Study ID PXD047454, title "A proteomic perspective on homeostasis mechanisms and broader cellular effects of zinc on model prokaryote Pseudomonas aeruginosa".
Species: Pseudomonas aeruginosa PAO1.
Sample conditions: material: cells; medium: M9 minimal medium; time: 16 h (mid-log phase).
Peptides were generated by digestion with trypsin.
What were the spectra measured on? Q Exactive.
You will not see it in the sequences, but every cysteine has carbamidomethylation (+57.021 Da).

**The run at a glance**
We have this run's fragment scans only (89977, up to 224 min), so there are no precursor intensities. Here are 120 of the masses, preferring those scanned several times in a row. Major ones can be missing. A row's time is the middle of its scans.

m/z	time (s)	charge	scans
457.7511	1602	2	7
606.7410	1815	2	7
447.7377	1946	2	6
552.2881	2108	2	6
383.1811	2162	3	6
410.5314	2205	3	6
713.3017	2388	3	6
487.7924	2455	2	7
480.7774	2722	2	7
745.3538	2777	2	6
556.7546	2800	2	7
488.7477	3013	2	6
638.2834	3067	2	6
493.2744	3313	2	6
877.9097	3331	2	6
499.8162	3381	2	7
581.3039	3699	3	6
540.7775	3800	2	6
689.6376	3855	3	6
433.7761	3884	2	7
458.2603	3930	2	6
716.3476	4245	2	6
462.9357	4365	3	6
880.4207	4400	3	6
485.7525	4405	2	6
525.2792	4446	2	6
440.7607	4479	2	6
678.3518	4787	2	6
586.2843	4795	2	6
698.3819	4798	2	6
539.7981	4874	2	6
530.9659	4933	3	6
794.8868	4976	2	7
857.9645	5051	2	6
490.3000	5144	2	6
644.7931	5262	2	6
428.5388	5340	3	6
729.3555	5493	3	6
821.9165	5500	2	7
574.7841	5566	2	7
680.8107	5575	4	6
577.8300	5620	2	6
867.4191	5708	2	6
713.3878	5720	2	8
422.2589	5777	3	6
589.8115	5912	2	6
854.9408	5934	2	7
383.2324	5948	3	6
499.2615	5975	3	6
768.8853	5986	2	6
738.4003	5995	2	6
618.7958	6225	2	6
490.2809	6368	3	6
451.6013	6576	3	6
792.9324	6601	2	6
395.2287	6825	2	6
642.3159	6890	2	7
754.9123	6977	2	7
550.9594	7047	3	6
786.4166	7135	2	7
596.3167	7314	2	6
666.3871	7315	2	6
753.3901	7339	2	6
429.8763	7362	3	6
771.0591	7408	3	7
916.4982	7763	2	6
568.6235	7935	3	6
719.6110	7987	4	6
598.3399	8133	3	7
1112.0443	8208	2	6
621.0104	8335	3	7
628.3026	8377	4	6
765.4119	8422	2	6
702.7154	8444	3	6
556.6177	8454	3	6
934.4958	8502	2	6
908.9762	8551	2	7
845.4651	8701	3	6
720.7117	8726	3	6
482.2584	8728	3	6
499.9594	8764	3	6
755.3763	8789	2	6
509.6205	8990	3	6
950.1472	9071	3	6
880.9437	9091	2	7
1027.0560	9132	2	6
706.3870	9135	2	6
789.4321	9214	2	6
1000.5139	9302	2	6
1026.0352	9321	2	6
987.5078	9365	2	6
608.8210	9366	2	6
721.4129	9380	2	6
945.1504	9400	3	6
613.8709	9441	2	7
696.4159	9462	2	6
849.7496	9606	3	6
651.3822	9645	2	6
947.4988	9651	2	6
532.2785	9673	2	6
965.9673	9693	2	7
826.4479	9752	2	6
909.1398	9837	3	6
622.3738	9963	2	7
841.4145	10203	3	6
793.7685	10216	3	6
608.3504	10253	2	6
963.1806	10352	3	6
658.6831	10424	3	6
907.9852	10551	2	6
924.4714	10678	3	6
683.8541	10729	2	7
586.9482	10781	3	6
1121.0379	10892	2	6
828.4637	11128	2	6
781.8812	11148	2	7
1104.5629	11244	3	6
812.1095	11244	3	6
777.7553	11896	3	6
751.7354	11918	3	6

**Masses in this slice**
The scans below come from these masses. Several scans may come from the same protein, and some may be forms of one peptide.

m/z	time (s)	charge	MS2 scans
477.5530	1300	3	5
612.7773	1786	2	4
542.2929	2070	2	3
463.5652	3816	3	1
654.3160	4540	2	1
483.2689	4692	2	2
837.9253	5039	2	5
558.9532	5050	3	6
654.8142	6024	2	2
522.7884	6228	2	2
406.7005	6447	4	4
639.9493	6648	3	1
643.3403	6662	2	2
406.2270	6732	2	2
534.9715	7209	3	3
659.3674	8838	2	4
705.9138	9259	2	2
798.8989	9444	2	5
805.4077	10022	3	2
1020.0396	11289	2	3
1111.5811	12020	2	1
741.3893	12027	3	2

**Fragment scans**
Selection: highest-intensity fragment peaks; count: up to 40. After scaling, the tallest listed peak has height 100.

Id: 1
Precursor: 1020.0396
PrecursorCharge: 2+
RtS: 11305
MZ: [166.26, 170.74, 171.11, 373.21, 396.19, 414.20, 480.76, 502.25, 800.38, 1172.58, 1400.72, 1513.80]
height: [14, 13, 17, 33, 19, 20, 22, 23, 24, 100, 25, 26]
Top candidate: VAAGDILNLPMELSIEPEK
Chance of being right: 90%
From: Probable ferredoxin (PA1551, Q9I3G6)
Labelled peaks: 171.11 is b2, 373.21 is y3, 396.19 is b5-18, 414.20 is b5, 502.25 is y4, 1172.58 is y10

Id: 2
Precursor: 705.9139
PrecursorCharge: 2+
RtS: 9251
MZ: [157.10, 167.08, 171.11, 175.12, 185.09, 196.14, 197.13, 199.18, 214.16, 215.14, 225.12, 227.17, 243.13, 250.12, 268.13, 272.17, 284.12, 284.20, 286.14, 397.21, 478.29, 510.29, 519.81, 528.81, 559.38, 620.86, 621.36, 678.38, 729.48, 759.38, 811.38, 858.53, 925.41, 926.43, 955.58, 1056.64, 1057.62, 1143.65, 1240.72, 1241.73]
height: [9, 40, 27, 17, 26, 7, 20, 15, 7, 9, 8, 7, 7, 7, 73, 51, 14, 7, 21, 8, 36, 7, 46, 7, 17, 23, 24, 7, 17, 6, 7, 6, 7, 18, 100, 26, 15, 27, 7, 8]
Top candidate: VAPSTPEGILSVIK
Chance of being right: 99%
From: Probable 2-OH-lauroyltransferase (PA0011, Q9I7B5)
Labelled peaks: 157.10 is internal-PS-28, 167.08 is internal-PS-18, 171.11 is b2, 185.09 is internal-PS, 199.18 is internal-IL-28, 227.17 is internal-IL, 268.13 is internal-PST-18, 284.12 is internal-PEG, 284.20 is internal-GIL, 286.14 is internal-PST, 397.21 is internal-PEGI, 478.29 is y9^2, 510.29 is internal-PEGIL, 519.81 is y10-18^2, 528.81 is y10^2, 559.38 is y5, 620.86 is y12^2, 621.36 is y12^2 iso1, 729.48 is y7, 858.53 is y8, 955.58 is y9, 1056.64 is y10, 1143.65 is y11, 1240.72 is y12

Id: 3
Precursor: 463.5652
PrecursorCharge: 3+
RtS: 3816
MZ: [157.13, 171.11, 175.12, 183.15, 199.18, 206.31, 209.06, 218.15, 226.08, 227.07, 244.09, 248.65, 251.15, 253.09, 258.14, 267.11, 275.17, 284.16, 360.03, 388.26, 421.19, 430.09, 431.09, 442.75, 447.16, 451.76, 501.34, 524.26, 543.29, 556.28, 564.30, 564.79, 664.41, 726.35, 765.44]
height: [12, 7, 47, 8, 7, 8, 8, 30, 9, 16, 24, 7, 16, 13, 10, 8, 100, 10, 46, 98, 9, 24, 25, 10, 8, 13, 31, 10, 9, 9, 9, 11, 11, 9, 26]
Top candidate: DQQDHTYILGAK
Chance of being right: 99%
From: Probable ferredoxin (PA1551, Q9I3G6)
Labelled peaks: 171.11 is internal-LG, 218.15 is y2, 226.08 is b2-18, 227.07 is b2-17, 244.09 is b2, 253.09 is internal-DH, 258.14 is y3-17, 275.17 is y3, 388.26 is y4, 442.75 is y8-18^2, 451.76 is y8^2, 501.34 is y5, 564.30 is y10-18^2, 564.79 is y10-17^2, 664.41 is y6, 765.44 is y7

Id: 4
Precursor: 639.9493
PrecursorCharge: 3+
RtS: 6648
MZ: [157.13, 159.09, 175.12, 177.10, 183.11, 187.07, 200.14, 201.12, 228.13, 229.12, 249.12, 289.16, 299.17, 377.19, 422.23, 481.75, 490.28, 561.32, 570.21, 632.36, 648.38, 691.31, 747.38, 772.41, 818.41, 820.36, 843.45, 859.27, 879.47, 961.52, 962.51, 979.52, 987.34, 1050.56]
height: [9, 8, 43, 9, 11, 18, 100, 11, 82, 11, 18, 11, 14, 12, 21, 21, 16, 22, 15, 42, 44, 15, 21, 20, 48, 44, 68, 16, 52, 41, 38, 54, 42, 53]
Top candidate: HTSEDECAGLADAALMAR
Chance of being right: 99%
From: PmbA protein (pmbA, Q9HVU9)
Labelled peaks: 175.12 is y1, 377.19 is y3, 490.28 is y4, 561.32 is y5, 570.21 is b5, 632.36 is y6, 747.38 is y7, 818.41 is y8, 859.27 is b7, 987.34 is b9

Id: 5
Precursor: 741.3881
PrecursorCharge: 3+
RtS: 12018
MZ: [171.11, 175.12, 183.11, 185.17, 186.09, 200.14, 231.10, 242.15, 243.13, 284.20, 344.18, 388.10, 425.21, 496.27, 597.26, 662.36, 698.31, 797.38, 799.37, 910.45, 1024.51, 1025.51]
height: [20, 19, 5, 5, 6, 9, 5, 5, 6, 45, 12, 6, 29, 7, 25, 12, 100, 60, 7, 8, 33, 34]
Top candidate: GLLVTELMGQGVNLVTGDYSR
Chance of being right: 90%
From: PmbA protein (pmbA, Q9HVU9)
Labelled peaks: 171.11 is b2, 175.12 is y1, 186.09 is internal-GQ, 231.10 is internal-TE, 243.13 is internal-EL, 284.20 is b3, 344.18 is internal-TEL, 425.21 is y3, 597.26 is y5, 698.31 is y6, 797.38 is y7, 910.45 is y8, 1024.51 is y9, 1025.51 is y9 iso1

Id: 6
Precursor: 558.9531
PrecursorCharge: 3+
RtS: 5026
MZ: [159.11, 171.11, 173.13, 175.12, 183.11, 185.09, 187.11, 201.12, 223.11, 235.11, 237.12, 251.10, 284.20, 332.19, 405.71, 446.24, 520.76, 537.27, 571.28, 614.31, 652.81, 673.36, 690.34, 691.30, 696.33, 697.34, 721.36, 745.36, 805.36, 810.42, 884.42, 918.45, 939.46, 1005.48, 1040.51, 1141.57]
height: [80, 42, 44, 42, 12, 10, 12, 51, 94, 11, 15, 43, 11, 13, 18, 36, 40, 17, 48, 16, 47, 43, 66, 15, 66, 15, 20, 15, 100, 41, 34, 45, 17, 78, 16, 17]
Top candidate: GLISYTTEHNLNGQK
Chance of being right: 99%
From: Probable ferredoxin (PA1551, Q9I3G6)
Labelled peaks: 171.11 is b2, 284.20 is b3, 332.19 is y3, 405.71 is y7^2, 446.24 is y4, 520.76 is y9^2, 571.28 is y10^2, 652.81 is y11^2, 673.36 is y6, 696.33 is y12^2, 810.42 is y7, 939.46 is y8, 1040.51 is y9, 1141.57 is y10
Probable second peptide in the scan: ISIDGVETER, 2+, precursor 559.79. Ions: 175.12 is y1, 201.12 is b2, 690.34 is y6, 805.36 is y7, 918.45 is y8, 1005.48 is y9

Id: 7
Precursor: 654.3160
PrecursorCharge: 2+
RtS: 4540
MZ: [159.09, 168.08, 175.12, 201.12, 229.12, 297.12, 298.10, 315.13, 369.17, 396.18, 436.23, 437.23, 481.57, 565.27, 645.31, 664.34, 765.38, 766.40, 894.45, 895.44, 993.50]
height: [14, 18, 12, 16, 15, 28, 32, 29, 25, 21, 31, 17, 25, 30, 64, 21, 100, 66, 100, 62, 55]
Top candidate: QGEVETVEFNR
Chance of being right: 99%
From: PmbA protein (pmbA, Q9HVU9)
Labelled peaks: 168.08 is b2-18, 175.12 is y1, 201.12 is internal-TV, 229.12 is internal-EV, 297.12 is b3-18, 298.10 is b3-17, 315.13 is b3, 396.18 is b4-18, 436.23 is y3, 565.27 is y4, 645.31 is precursor-18^2, 664.34 is y5, 765.38 is y6, 894.45 is y7, 993.50 is y8

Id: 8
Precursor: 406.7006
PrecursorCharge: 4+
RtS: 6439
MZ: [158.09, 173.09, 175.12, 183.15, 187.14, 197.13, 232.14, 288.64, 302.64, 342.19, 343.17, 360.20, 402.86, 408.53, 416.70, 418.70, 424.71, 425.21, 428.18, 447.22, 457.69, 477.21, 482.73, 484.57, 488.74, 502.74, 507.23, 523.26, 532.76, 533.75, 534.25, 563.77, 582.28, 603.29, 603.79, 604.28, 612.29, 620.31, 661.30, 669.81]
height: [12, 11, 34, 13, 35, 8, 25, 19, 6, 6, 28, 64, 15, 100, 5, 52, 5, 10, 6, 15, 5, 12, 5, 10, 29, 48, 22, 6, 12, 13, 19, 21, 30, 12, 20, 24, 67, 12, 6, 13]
Top candidate: SIM[Oxidation]AEALINTM[Oxidation]GQGR
Chance of being right: 30%
Lower-ranked matches: DMLELLDDRYGQR - 20%; anything else - 50%
More than one peptide fits the precursor and some of the fragments.
From: ArsC (arsC, A0A1B3B6J4), if the peptide is right
Labelled peaks under the best match: 158.09 is y1-17, 175.12 is y1, 232.14 is y2, 342.19 is y3-18, 343.17 is y3-17, 360.20 is y3, 603.29 is y11^2

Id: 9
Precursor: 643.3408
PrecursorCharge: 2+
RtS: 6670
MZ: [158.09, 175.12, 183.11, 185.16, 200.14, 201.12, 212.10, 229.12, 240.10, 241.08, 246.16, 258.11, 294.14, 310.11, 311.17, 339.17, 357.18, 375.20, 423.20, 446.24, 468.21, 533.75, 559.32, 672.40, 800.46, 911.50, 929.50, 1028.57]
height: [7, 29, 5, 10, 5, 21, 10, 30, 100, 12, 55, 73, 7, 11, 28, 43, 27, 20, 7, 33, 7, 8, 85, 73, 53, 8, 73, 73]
Top candidate: EQVEQIIAEAR
Chance of being right: 99%
From: PmbA protein (pmbA, Q9HVU9)
Labelled peaks: 158.09 is y1-17, 175.12 is y1, 201.12 is internal-VE-28, 229.12 is internal-VE, 240.10 is b2-18, 241.08 is b2-17, 246.16 is y2, 258.11 is b2, 339.17 is b3-18, 357.18 is b3, 375.20 is y3, 446.24 is y4, 468.21 is b4-18, 559.32 is y5, 672.40 is y6, 800.46 is y7, 929.50 is y8, 1028.57 is y9

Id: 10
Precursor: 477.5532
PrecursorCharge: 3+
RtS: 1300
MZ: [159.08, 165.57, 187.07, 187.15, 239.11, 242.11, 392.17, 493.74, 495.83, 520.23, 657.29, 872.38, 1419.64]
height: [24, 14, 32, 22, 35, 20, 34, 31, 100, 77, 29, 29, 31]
Top candidate: ADGTTLNTHQGCR
Chance of being right: 90%
From: PmbA protein (pmbA, Q9HVU9)
Labelled peaks: 159.08 is a2, 187.07 is b2, 392.17 is y3, 520.23 is y4, 657.29 is y5, 872.38 is y7

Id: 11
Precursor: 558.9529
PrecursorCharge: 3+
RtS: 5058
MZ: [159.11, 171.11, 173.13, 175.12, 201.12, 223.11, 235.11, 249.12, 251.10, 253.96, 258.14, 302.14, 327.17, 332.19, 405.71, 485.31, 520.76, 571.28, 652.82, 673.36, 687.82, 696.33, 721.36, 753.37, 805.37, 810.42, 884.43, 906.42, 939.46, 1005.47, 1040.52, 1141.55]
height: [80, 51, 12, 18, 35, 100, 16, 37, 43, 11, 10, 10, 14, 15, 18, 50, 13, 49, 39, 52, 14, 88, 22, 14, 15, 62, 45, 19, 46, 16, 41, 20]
The same precursor as scan 6. Shared peaks include that scan's y7^2, y8, y9, y9^2, y10, y10^2, y11^2 and y12^2.
Top candidate: GLISYTTEHNLNGQK
Chance of being right: 99%
From: Probable ferredoxin (PA1551, Q9I3G6)
Labelled peaks: 171.11 is b2, 173.13 is internal-IS-28, 201.12 is internal-IS, 223.11 is internal-SY-28, 251.10 is internal-SY, 258.14 is y2-17, 332.19 is y3, 405.71 is y7^2, 520.76 is y9^2, 571.28 is y10^2, 652.82 is y11^2, 673.36 is y6, 687.82 is y12-17^2, 696.33 is y12^2, 810.42 is y7, 939.46 is y8, 1040.52 is y9, 1141.55 is y10

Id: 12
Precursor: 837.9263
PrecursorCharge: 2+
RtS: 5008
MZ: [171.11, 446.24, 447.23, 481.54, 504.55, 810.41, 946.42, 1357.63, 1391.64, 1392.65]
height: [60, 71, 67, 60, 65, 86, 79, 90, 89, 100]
The same neutral mass as scan 6, in a different charge state and at about the same time. Recurring here: that scan's b2, y4 and y7.
Top candidate: GLISYTTEHNLNGQK
Chance of being right: 90%
From: Probable ferredoxin (PA1551, Q9I3G6)
Labelled peaks: 171.11 is b2, 446.24 is y4, 810.41 is y7, 1391.64 is y12, 1392.65 is y12 iso1

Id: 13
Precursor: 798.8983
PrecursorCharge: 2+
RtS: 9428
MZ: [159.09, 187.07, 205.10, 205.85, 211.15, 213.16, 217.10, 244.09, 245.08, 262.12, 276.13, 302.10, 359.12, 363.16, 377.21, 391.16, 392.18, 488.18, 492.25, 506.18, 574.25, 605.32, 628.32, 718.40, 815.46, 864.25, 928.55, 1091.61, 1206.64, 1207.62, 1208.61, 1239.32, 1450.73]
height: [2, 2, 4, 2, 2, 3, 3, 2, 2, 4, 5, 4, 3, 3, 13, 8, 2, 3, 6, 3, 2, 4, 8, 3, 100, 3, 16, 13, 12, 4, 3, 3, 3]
Top candidate: FGGEDYLPLIDTTR
Chance of being right: 99%
From: Uncharacterized protein (PA5414, Q9HTF0)
Labelled peaks: 187.07 is internal-GE, 205.10 is b2, 211.15 is internal-LP, 244.09 is internal-GGE, 245.08 is internal-ED, 262.12 is b3, 302.10 is internal-GED, 359.12 is internal-GGED, 363.16 is a4, 377.21 is y3, 391.16 is b4, 392.18 is internal-DYL, 488.18 is b5-18, 492.25 is y4, 506.18 is b5, 605.32 is y5, 718.40 is y6, 815.46 is y7, 928.55 is y8, 1091.61 is y9, 1206.64 is y10

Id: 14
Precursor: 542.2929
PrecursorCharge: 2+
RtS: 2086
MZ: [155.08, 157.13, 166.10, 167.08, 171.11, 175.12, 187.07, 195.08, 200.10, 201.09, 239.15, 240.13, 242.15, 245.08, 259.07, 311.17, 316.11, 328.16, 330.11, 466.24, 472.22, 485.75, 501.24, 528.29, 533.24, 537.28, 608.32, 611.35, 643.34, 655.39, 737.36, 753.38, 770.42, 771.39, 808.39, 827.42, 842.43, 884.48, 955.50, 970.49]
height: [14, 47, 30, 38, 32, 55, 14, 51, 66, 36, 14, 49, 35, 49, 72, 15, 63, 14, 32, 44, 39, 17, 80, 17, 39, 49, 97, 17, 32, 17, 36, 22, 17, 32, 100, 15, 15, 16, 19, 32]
Top candidate: unassigned
Seems to contain ions of: QM[Oxidation]AEAAGFSR, 2+, precursor 542.25. Ions: 175.12 is y1, 466.24 is y4, 537.28 is y5, 608.32 is y6, 737.36 is y7, 808.39 is y8

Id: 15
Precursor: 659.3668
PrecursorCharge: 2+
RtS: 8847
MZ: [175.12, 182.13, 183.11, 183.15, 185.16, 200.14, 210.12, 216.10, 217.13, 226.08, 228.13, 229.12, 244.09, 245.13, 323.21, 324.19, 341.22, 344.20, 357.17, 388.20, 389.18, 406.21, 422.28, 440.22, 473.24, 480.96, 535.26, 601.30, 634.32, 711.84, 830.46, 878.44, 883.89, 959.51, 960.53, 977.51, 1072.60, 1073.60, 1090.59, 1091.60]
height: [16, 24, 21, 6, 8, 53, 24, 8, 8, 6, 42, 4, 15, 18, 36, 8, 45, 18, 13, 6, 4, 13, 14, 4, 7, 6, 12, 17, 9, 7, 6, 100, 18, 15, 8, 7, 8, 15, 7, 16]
Top candidate: QVLVPFVEQMK
Chance of being right: 99%
From: Uncharacterized protein (PA5414, Q9HTF0)
Labelled peaks: 200.14 is a2, 210.12 is b2-18, 217.13 is internal-PF-28, 228.13 is b2, 229.12 is internal-VE, 245.13 is internal-PF, 323.21 is b3-18, 324.19 is b3-17, 341.22 is b3, 344.20 is internal-VPF, 357.17 is internal-VEQ, 388.20 is y3-18, 389.18 is y3-17, 406.21 is y3, 422.28 is b4-18, 473.24 is internal-PFVE, 601.30 is internal-PFVEQ, 634.32 is y5, 878.44 is y7, 959.51 is y8-18, 977.51 is y8, 1090.59 is y9

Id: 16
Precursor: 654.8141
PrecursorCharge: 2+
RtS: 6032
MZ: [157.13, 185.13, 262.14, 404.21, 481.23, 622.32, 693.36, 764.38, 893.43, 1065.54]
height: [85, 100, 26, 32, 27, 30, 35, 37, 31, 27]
Top candidate: ALACEAAAFAADK
Chance of being right: 99%
From: PmbA protein (pmbA, Q9HVU9)
Labelled peaks: 157.13 is a2, 185.13 is b2, 262.14 is y2, 404.21 is y4, 622.32 is y6, 693.36 is y7, 764.38 is y8, 893.43 is y9

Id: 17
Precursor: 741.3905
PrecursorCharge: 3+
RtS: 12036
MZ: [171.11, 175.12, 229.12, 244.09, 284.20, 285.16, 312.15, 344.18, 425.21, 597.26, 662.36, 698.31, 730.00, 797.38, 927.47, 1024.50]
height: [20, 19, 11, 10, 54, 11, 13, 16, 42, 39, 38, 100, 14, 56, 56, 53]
The same precursor as scan 5 and at about the same time. Shared peaks include scan 5's b2, b3, y1, y3, y5, y6, y7 and y9.
Top candidate: GLLVTELMGQGVNLVTGDYSR
Chance of being right: 90%
From: PmbA protein (pmbA, Q9HVU9)
Labelled peaks: 171.11 is b2, 175.12 is y1, 284.20 is b3, 285.16 is internal-QGV, 344.18 is internal-TEL, 425.21 is y3, 597.26 is y5, 698.31 is y6, 797.38 is y7, 1024.50 is y9

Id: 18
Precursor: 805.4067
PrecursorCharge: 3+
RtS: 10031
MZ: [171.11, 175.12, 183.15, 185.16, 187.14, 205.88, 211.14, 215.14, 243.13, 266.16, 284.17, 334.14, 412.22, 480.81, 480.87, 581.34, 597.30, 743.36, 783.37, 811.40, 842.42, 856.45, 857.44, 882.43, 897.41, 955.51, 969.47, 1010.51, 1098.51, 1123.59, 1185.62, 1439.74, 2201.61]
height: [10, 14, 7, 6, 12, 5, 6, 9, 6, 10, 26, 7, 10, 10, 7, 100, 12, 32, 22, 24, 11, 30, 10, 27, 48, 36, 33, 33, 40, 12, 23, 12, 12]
Top candidate: LPSTTNEIVFTIESADDPSIHK
Chance of being right: 90%
From: Probable ferredoxin (PA1551, Q9I3G6)
Labelled peaks: 183.15 is a2, 187.14 is internal-TI-28, 211.14 is b2, 215.14 is internal-TI, 243.13 is internal-EI, 266.16 is y2-18, 284.17 is y2, 581.34 is y5, 597.30 is y11-18^2, 743.36 is b7, 811.40 is y7, 856.45 is b8, 882.43 is y8, 955.51 is b9, 969.47 is y9, 1098.51 is y10, 1185.62 is b11-18

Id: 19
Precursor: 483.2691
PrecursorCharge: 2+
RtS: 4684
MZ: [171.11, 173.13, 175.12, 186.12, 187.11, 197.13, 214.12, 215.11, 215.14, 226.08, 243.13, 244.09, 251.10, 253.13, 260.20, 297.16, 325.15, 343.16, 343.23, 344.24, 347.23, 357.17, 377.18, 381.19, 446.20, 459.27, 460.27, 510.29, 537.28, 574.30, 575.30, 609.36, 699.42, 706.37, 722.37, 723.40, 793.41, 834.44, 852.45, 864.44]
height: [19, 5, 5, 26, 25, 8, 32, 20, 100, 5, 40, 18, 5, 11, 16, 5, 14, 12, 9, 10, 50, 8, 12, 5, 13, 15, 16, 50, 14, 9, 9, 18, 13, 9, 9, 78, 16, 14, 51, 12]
Top candidate: IENVYSLK
Chance of being right: 99%
From: Probable ferredoxin (PA1551, Q9I3G6)
Labelled peaks: 186.12 is internal-NV-28, 214.12 is internal-NV, 215.14 is a2, 226.08 is internal-EN-18, 243.13 is b2, 244.09 is internal-EN, 251.10 is internal-YS, 260.20 is y2, 325.15 is internal-ENV-18, 343.16 is internal-ENV, 347.23 is y3, 357.17 is b3, 377.18 is internal-NVY, 510.29 is y4, 609.36 is y5, 706.37 is y6-17, 723.40 is y6, 834.44 is y7-18, 852.45 is y7

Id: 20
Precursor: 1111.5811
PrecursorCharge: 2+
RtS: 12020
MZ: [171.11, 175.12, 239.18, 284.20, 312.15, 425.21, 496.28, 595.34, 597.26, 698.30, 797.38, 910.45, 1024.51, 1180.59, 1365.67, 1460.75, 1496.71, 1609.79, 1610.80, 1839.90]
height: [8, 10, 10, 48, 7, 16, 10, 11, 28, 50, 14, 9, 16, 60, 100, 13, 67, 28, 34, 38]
The same neutral mass as scan 17, at another charge and at about the same time. The peaks in common include scan 17's b2, b3, y1, y3, y5, y6, y7 and y9.
Top candidate: GLLVTELMGQGVNLVTGDYSR
Chance of being right: 99%
From: PmbA protein (pmbA, Q9HVU9)
Labelled peaks: 171.11 is b2, 175.12 is y1, 284.20 is b3, 425.21 is y3, 595.34 is b6-18, 597.26 is y5, 698.30 is y6, 797.38 is y7, 910.45 is y8, 1024.51 is y9, 1180.59 is y11, 1365.67 is y13, 1496.71 is y14, 1609.79 is y15, 1610.80 is y15 iso1, 1839.90 is y17

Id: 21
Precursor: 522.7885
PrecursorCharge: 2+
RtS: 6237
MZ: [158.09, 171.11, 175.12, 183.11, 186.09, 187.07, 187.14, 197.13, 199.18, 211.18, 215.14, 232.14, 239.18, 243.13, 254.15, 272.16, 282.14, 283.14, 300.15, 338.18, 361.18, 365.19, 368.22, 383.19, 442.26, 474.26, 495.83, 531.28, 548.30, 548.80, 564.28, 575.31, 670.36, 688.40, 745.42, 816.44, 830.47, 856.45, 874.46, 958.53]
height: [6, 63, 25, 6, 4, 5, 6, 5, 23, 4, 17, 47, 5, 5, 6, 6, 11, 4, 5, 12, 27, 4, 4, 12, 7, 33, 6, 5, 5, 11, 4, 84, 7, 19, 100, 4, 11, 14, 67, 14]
Top candidate: GLEGLTLEGR
Chance of being right: 99%
From: Probable ferredoxin (PA1551, Q9I3G6)
Labelled peaks: 158.09 is y1-17, 171.11 is b2, 175.12 is y1, 187.07 is internal-EG, 187.14 is internal-LT-28, 197.13 is internal-LT-18, 215.14 is internal-LT, 232.14 is y2, 243.13 is internal-LE, 272.16 is a3, 282.14 is b3-18, 300.15 is b3, 361.18 is y3, 474.26 is y4, 575.31 is y5, 688.40 is y6, 745.42 is y7, 856.45 is y8-18, 874.46 is y8

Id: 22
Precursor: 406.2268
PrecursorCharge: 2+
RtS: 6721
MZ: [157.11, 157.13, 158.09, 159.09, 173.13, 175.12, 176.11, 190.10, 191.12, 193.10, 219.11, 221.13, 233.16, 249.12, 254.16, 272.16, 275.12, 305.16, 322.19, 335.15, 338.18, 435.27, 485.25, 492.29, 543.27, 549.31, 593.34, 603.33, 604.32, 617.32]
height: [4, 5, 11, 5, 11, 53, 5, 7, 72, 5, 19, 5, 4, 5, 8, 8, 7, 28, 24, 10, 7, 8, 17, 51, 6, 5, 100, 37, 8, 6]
Top candidate: AFTGIFR
Chance of being right: 99%
From: Probable ferredoxin (PA1551, Q9I3G6)
Labelled peaks: 157.11 is y1-18, 158.09 is y1-17, 175.12 is y1, 191.12 is a2, 219.11 is b2, 221.13 is internal-FT-28, 249.12 is internal-FT, 272.16 is internal-TGI, 305.16 is y2-17, 322.19 is y2, 435.27 is y3, 492.29 is y4, 593.34 is y5

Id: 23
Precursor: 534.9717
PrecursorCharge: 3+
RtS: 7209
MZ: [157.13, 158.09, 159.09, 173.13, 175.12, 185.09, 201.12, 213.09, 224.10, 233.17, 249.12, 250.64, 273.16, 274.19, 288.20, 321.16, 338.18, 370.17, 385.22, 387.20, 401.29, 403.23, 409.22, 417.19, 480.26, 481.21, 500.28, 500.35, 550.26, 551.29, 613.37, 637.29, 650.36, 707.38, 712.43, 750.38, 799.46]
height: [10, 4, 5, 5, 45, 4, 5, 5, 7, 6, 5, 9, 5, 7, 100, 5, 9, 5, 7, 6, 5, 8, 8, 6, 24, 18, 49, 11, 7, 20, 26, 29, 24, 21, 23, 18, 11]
Top candidate: SLHAAAVGPSVLPDLR
Chance of being right: 99%
From: PmbA protein (pmbA, Q9HVU9)
Labelled peaks: 158.09 is y1-17, 173.13 is a2, 175.12 is y1, 185.09 is internal-PS, 201.12 is b2, 213.09 is internal-PD, 250.64 is y4^2, 288.20 is y2, 338.18 is b3, 385.22 is y3-18, 403.23 is y3, 409.22 is b4, 480.26 is b5, 500.28 is y4, 551.29 is b6, 613.37 is y5, 650.36 is b7, 707.38 is b8, 712.43 is y6, 799.46 is y7

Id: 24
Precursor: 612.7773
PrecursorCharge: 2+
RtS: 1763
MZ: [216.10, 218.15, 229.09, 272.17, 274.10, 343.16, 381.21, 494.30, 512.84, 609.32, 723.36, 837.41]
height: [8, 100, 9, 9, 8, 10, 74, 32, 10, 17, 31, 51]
Top candidate: GDTNNNDLYAK
Chance of being right: 99%
From: Probable ferredoxin (PA1551, Q9I3G6)
Labelled peaks: 216.10 is internal-TN, 218.15 is y2, 229.09 is internal-NN, 274.10 is b3, 343.16 is internal-NDL, 381.21 is y3, 494.30 is y4, 609.32 is y5, 723.36 is y6, 837.41 is y7

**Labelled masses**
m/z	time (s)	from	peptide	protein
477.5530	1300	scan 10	ADGTTLNTHQGCR	pmbA
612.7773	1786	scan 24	GDTNNNDLYAK	Probable ferredoxin (Q9I3G6)
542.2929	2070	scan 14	not assigned	-
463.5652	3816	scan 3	DQQDHTYILGAK	Probable ferredoxin (Q9I3G6)
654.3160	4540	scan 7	QGEVETVEFNR	pmbA
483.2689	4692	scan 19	IENVYSLK	Probable ferredoxin (Q9I3G6)
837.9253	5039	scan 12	GLISYTTEHNLNGQK	Probable ferredoxin (Q9I3G6)
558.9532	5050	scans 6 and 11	GLISYTTEHNLNGQK	Probable ferredoxin (Q9I3G6)
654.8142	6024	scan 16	ALACEAAAFAADK	pmbA
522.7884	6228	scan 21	GLEGLTLEGR	Probable ferredoxin (Q9I3G6)
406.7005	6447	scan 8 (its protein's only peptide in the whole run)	SIM[Oxidation]AEALINTM[Oxidation]GQGR (only a guess)	arsC, if the peptide is right (rests on one peptide)
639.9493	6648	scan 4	HTSEDECAGLADAALMAR	pmbA
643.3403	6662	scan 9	EQVEQIIAEAR	pmbA
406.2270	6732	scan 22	AFTGIFR	Probable ferredoxin (Q9I3G6)
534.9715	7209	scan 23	SLHAAAVGPSVLPDLR	pmbA
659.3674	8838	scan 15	QVLVPFVEQMK	Uncharacterized protein (Q9HTF0)
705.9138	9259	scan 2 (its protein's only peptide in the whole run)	VAPSTPEGILSVIK	Probable 2-OH-lauroyltransferase (Q9I7B5) (rests on one peptide)
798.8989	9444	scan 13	FGGEDYLPLIDTTR	Uncharacterized protein (Q9HTF0)
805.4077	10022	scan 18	LPSTTNEIVFTIESADDPSIHK	Probable ferredoxin (Q9I3G6)
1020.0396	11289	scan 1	VAAGDILNLPMELSIEPEK	Probable ferredoxin (Q9I3G6)
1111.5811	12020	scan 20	GLLVTELMGQGVNLVTGDYSR	pmbA
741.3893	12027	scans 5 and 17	GLLVTELMGQGVNLVTGDYSR	pmbA

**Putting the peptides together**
- Scans 1, 3, 6, 11, 12, 18, 19, 21, 22 and 24: 8 peptides of Probable ferredoxin (PA1551, Q9I3G6). These scans cover residues 16-26, 34-40, 316-330, 381-388, 393-414 and 419-459 of its 471 residues.
- Scans 4, 5, 7, 9, 10, 16, 17, 20 and 23: 7 peptides of PmbA protein (pmbA, Q9HVU9). These scans cover residues 2-28, 51-61, 101-118, 140-152, 157-169 and 369-389 of its 449 residues.
- Scans 13 and 15: 2 peptides of Uncharacterized protein (PA5414, Q9HTF0). These scans cover residues 137-150 and 198-208 of its 213 residues.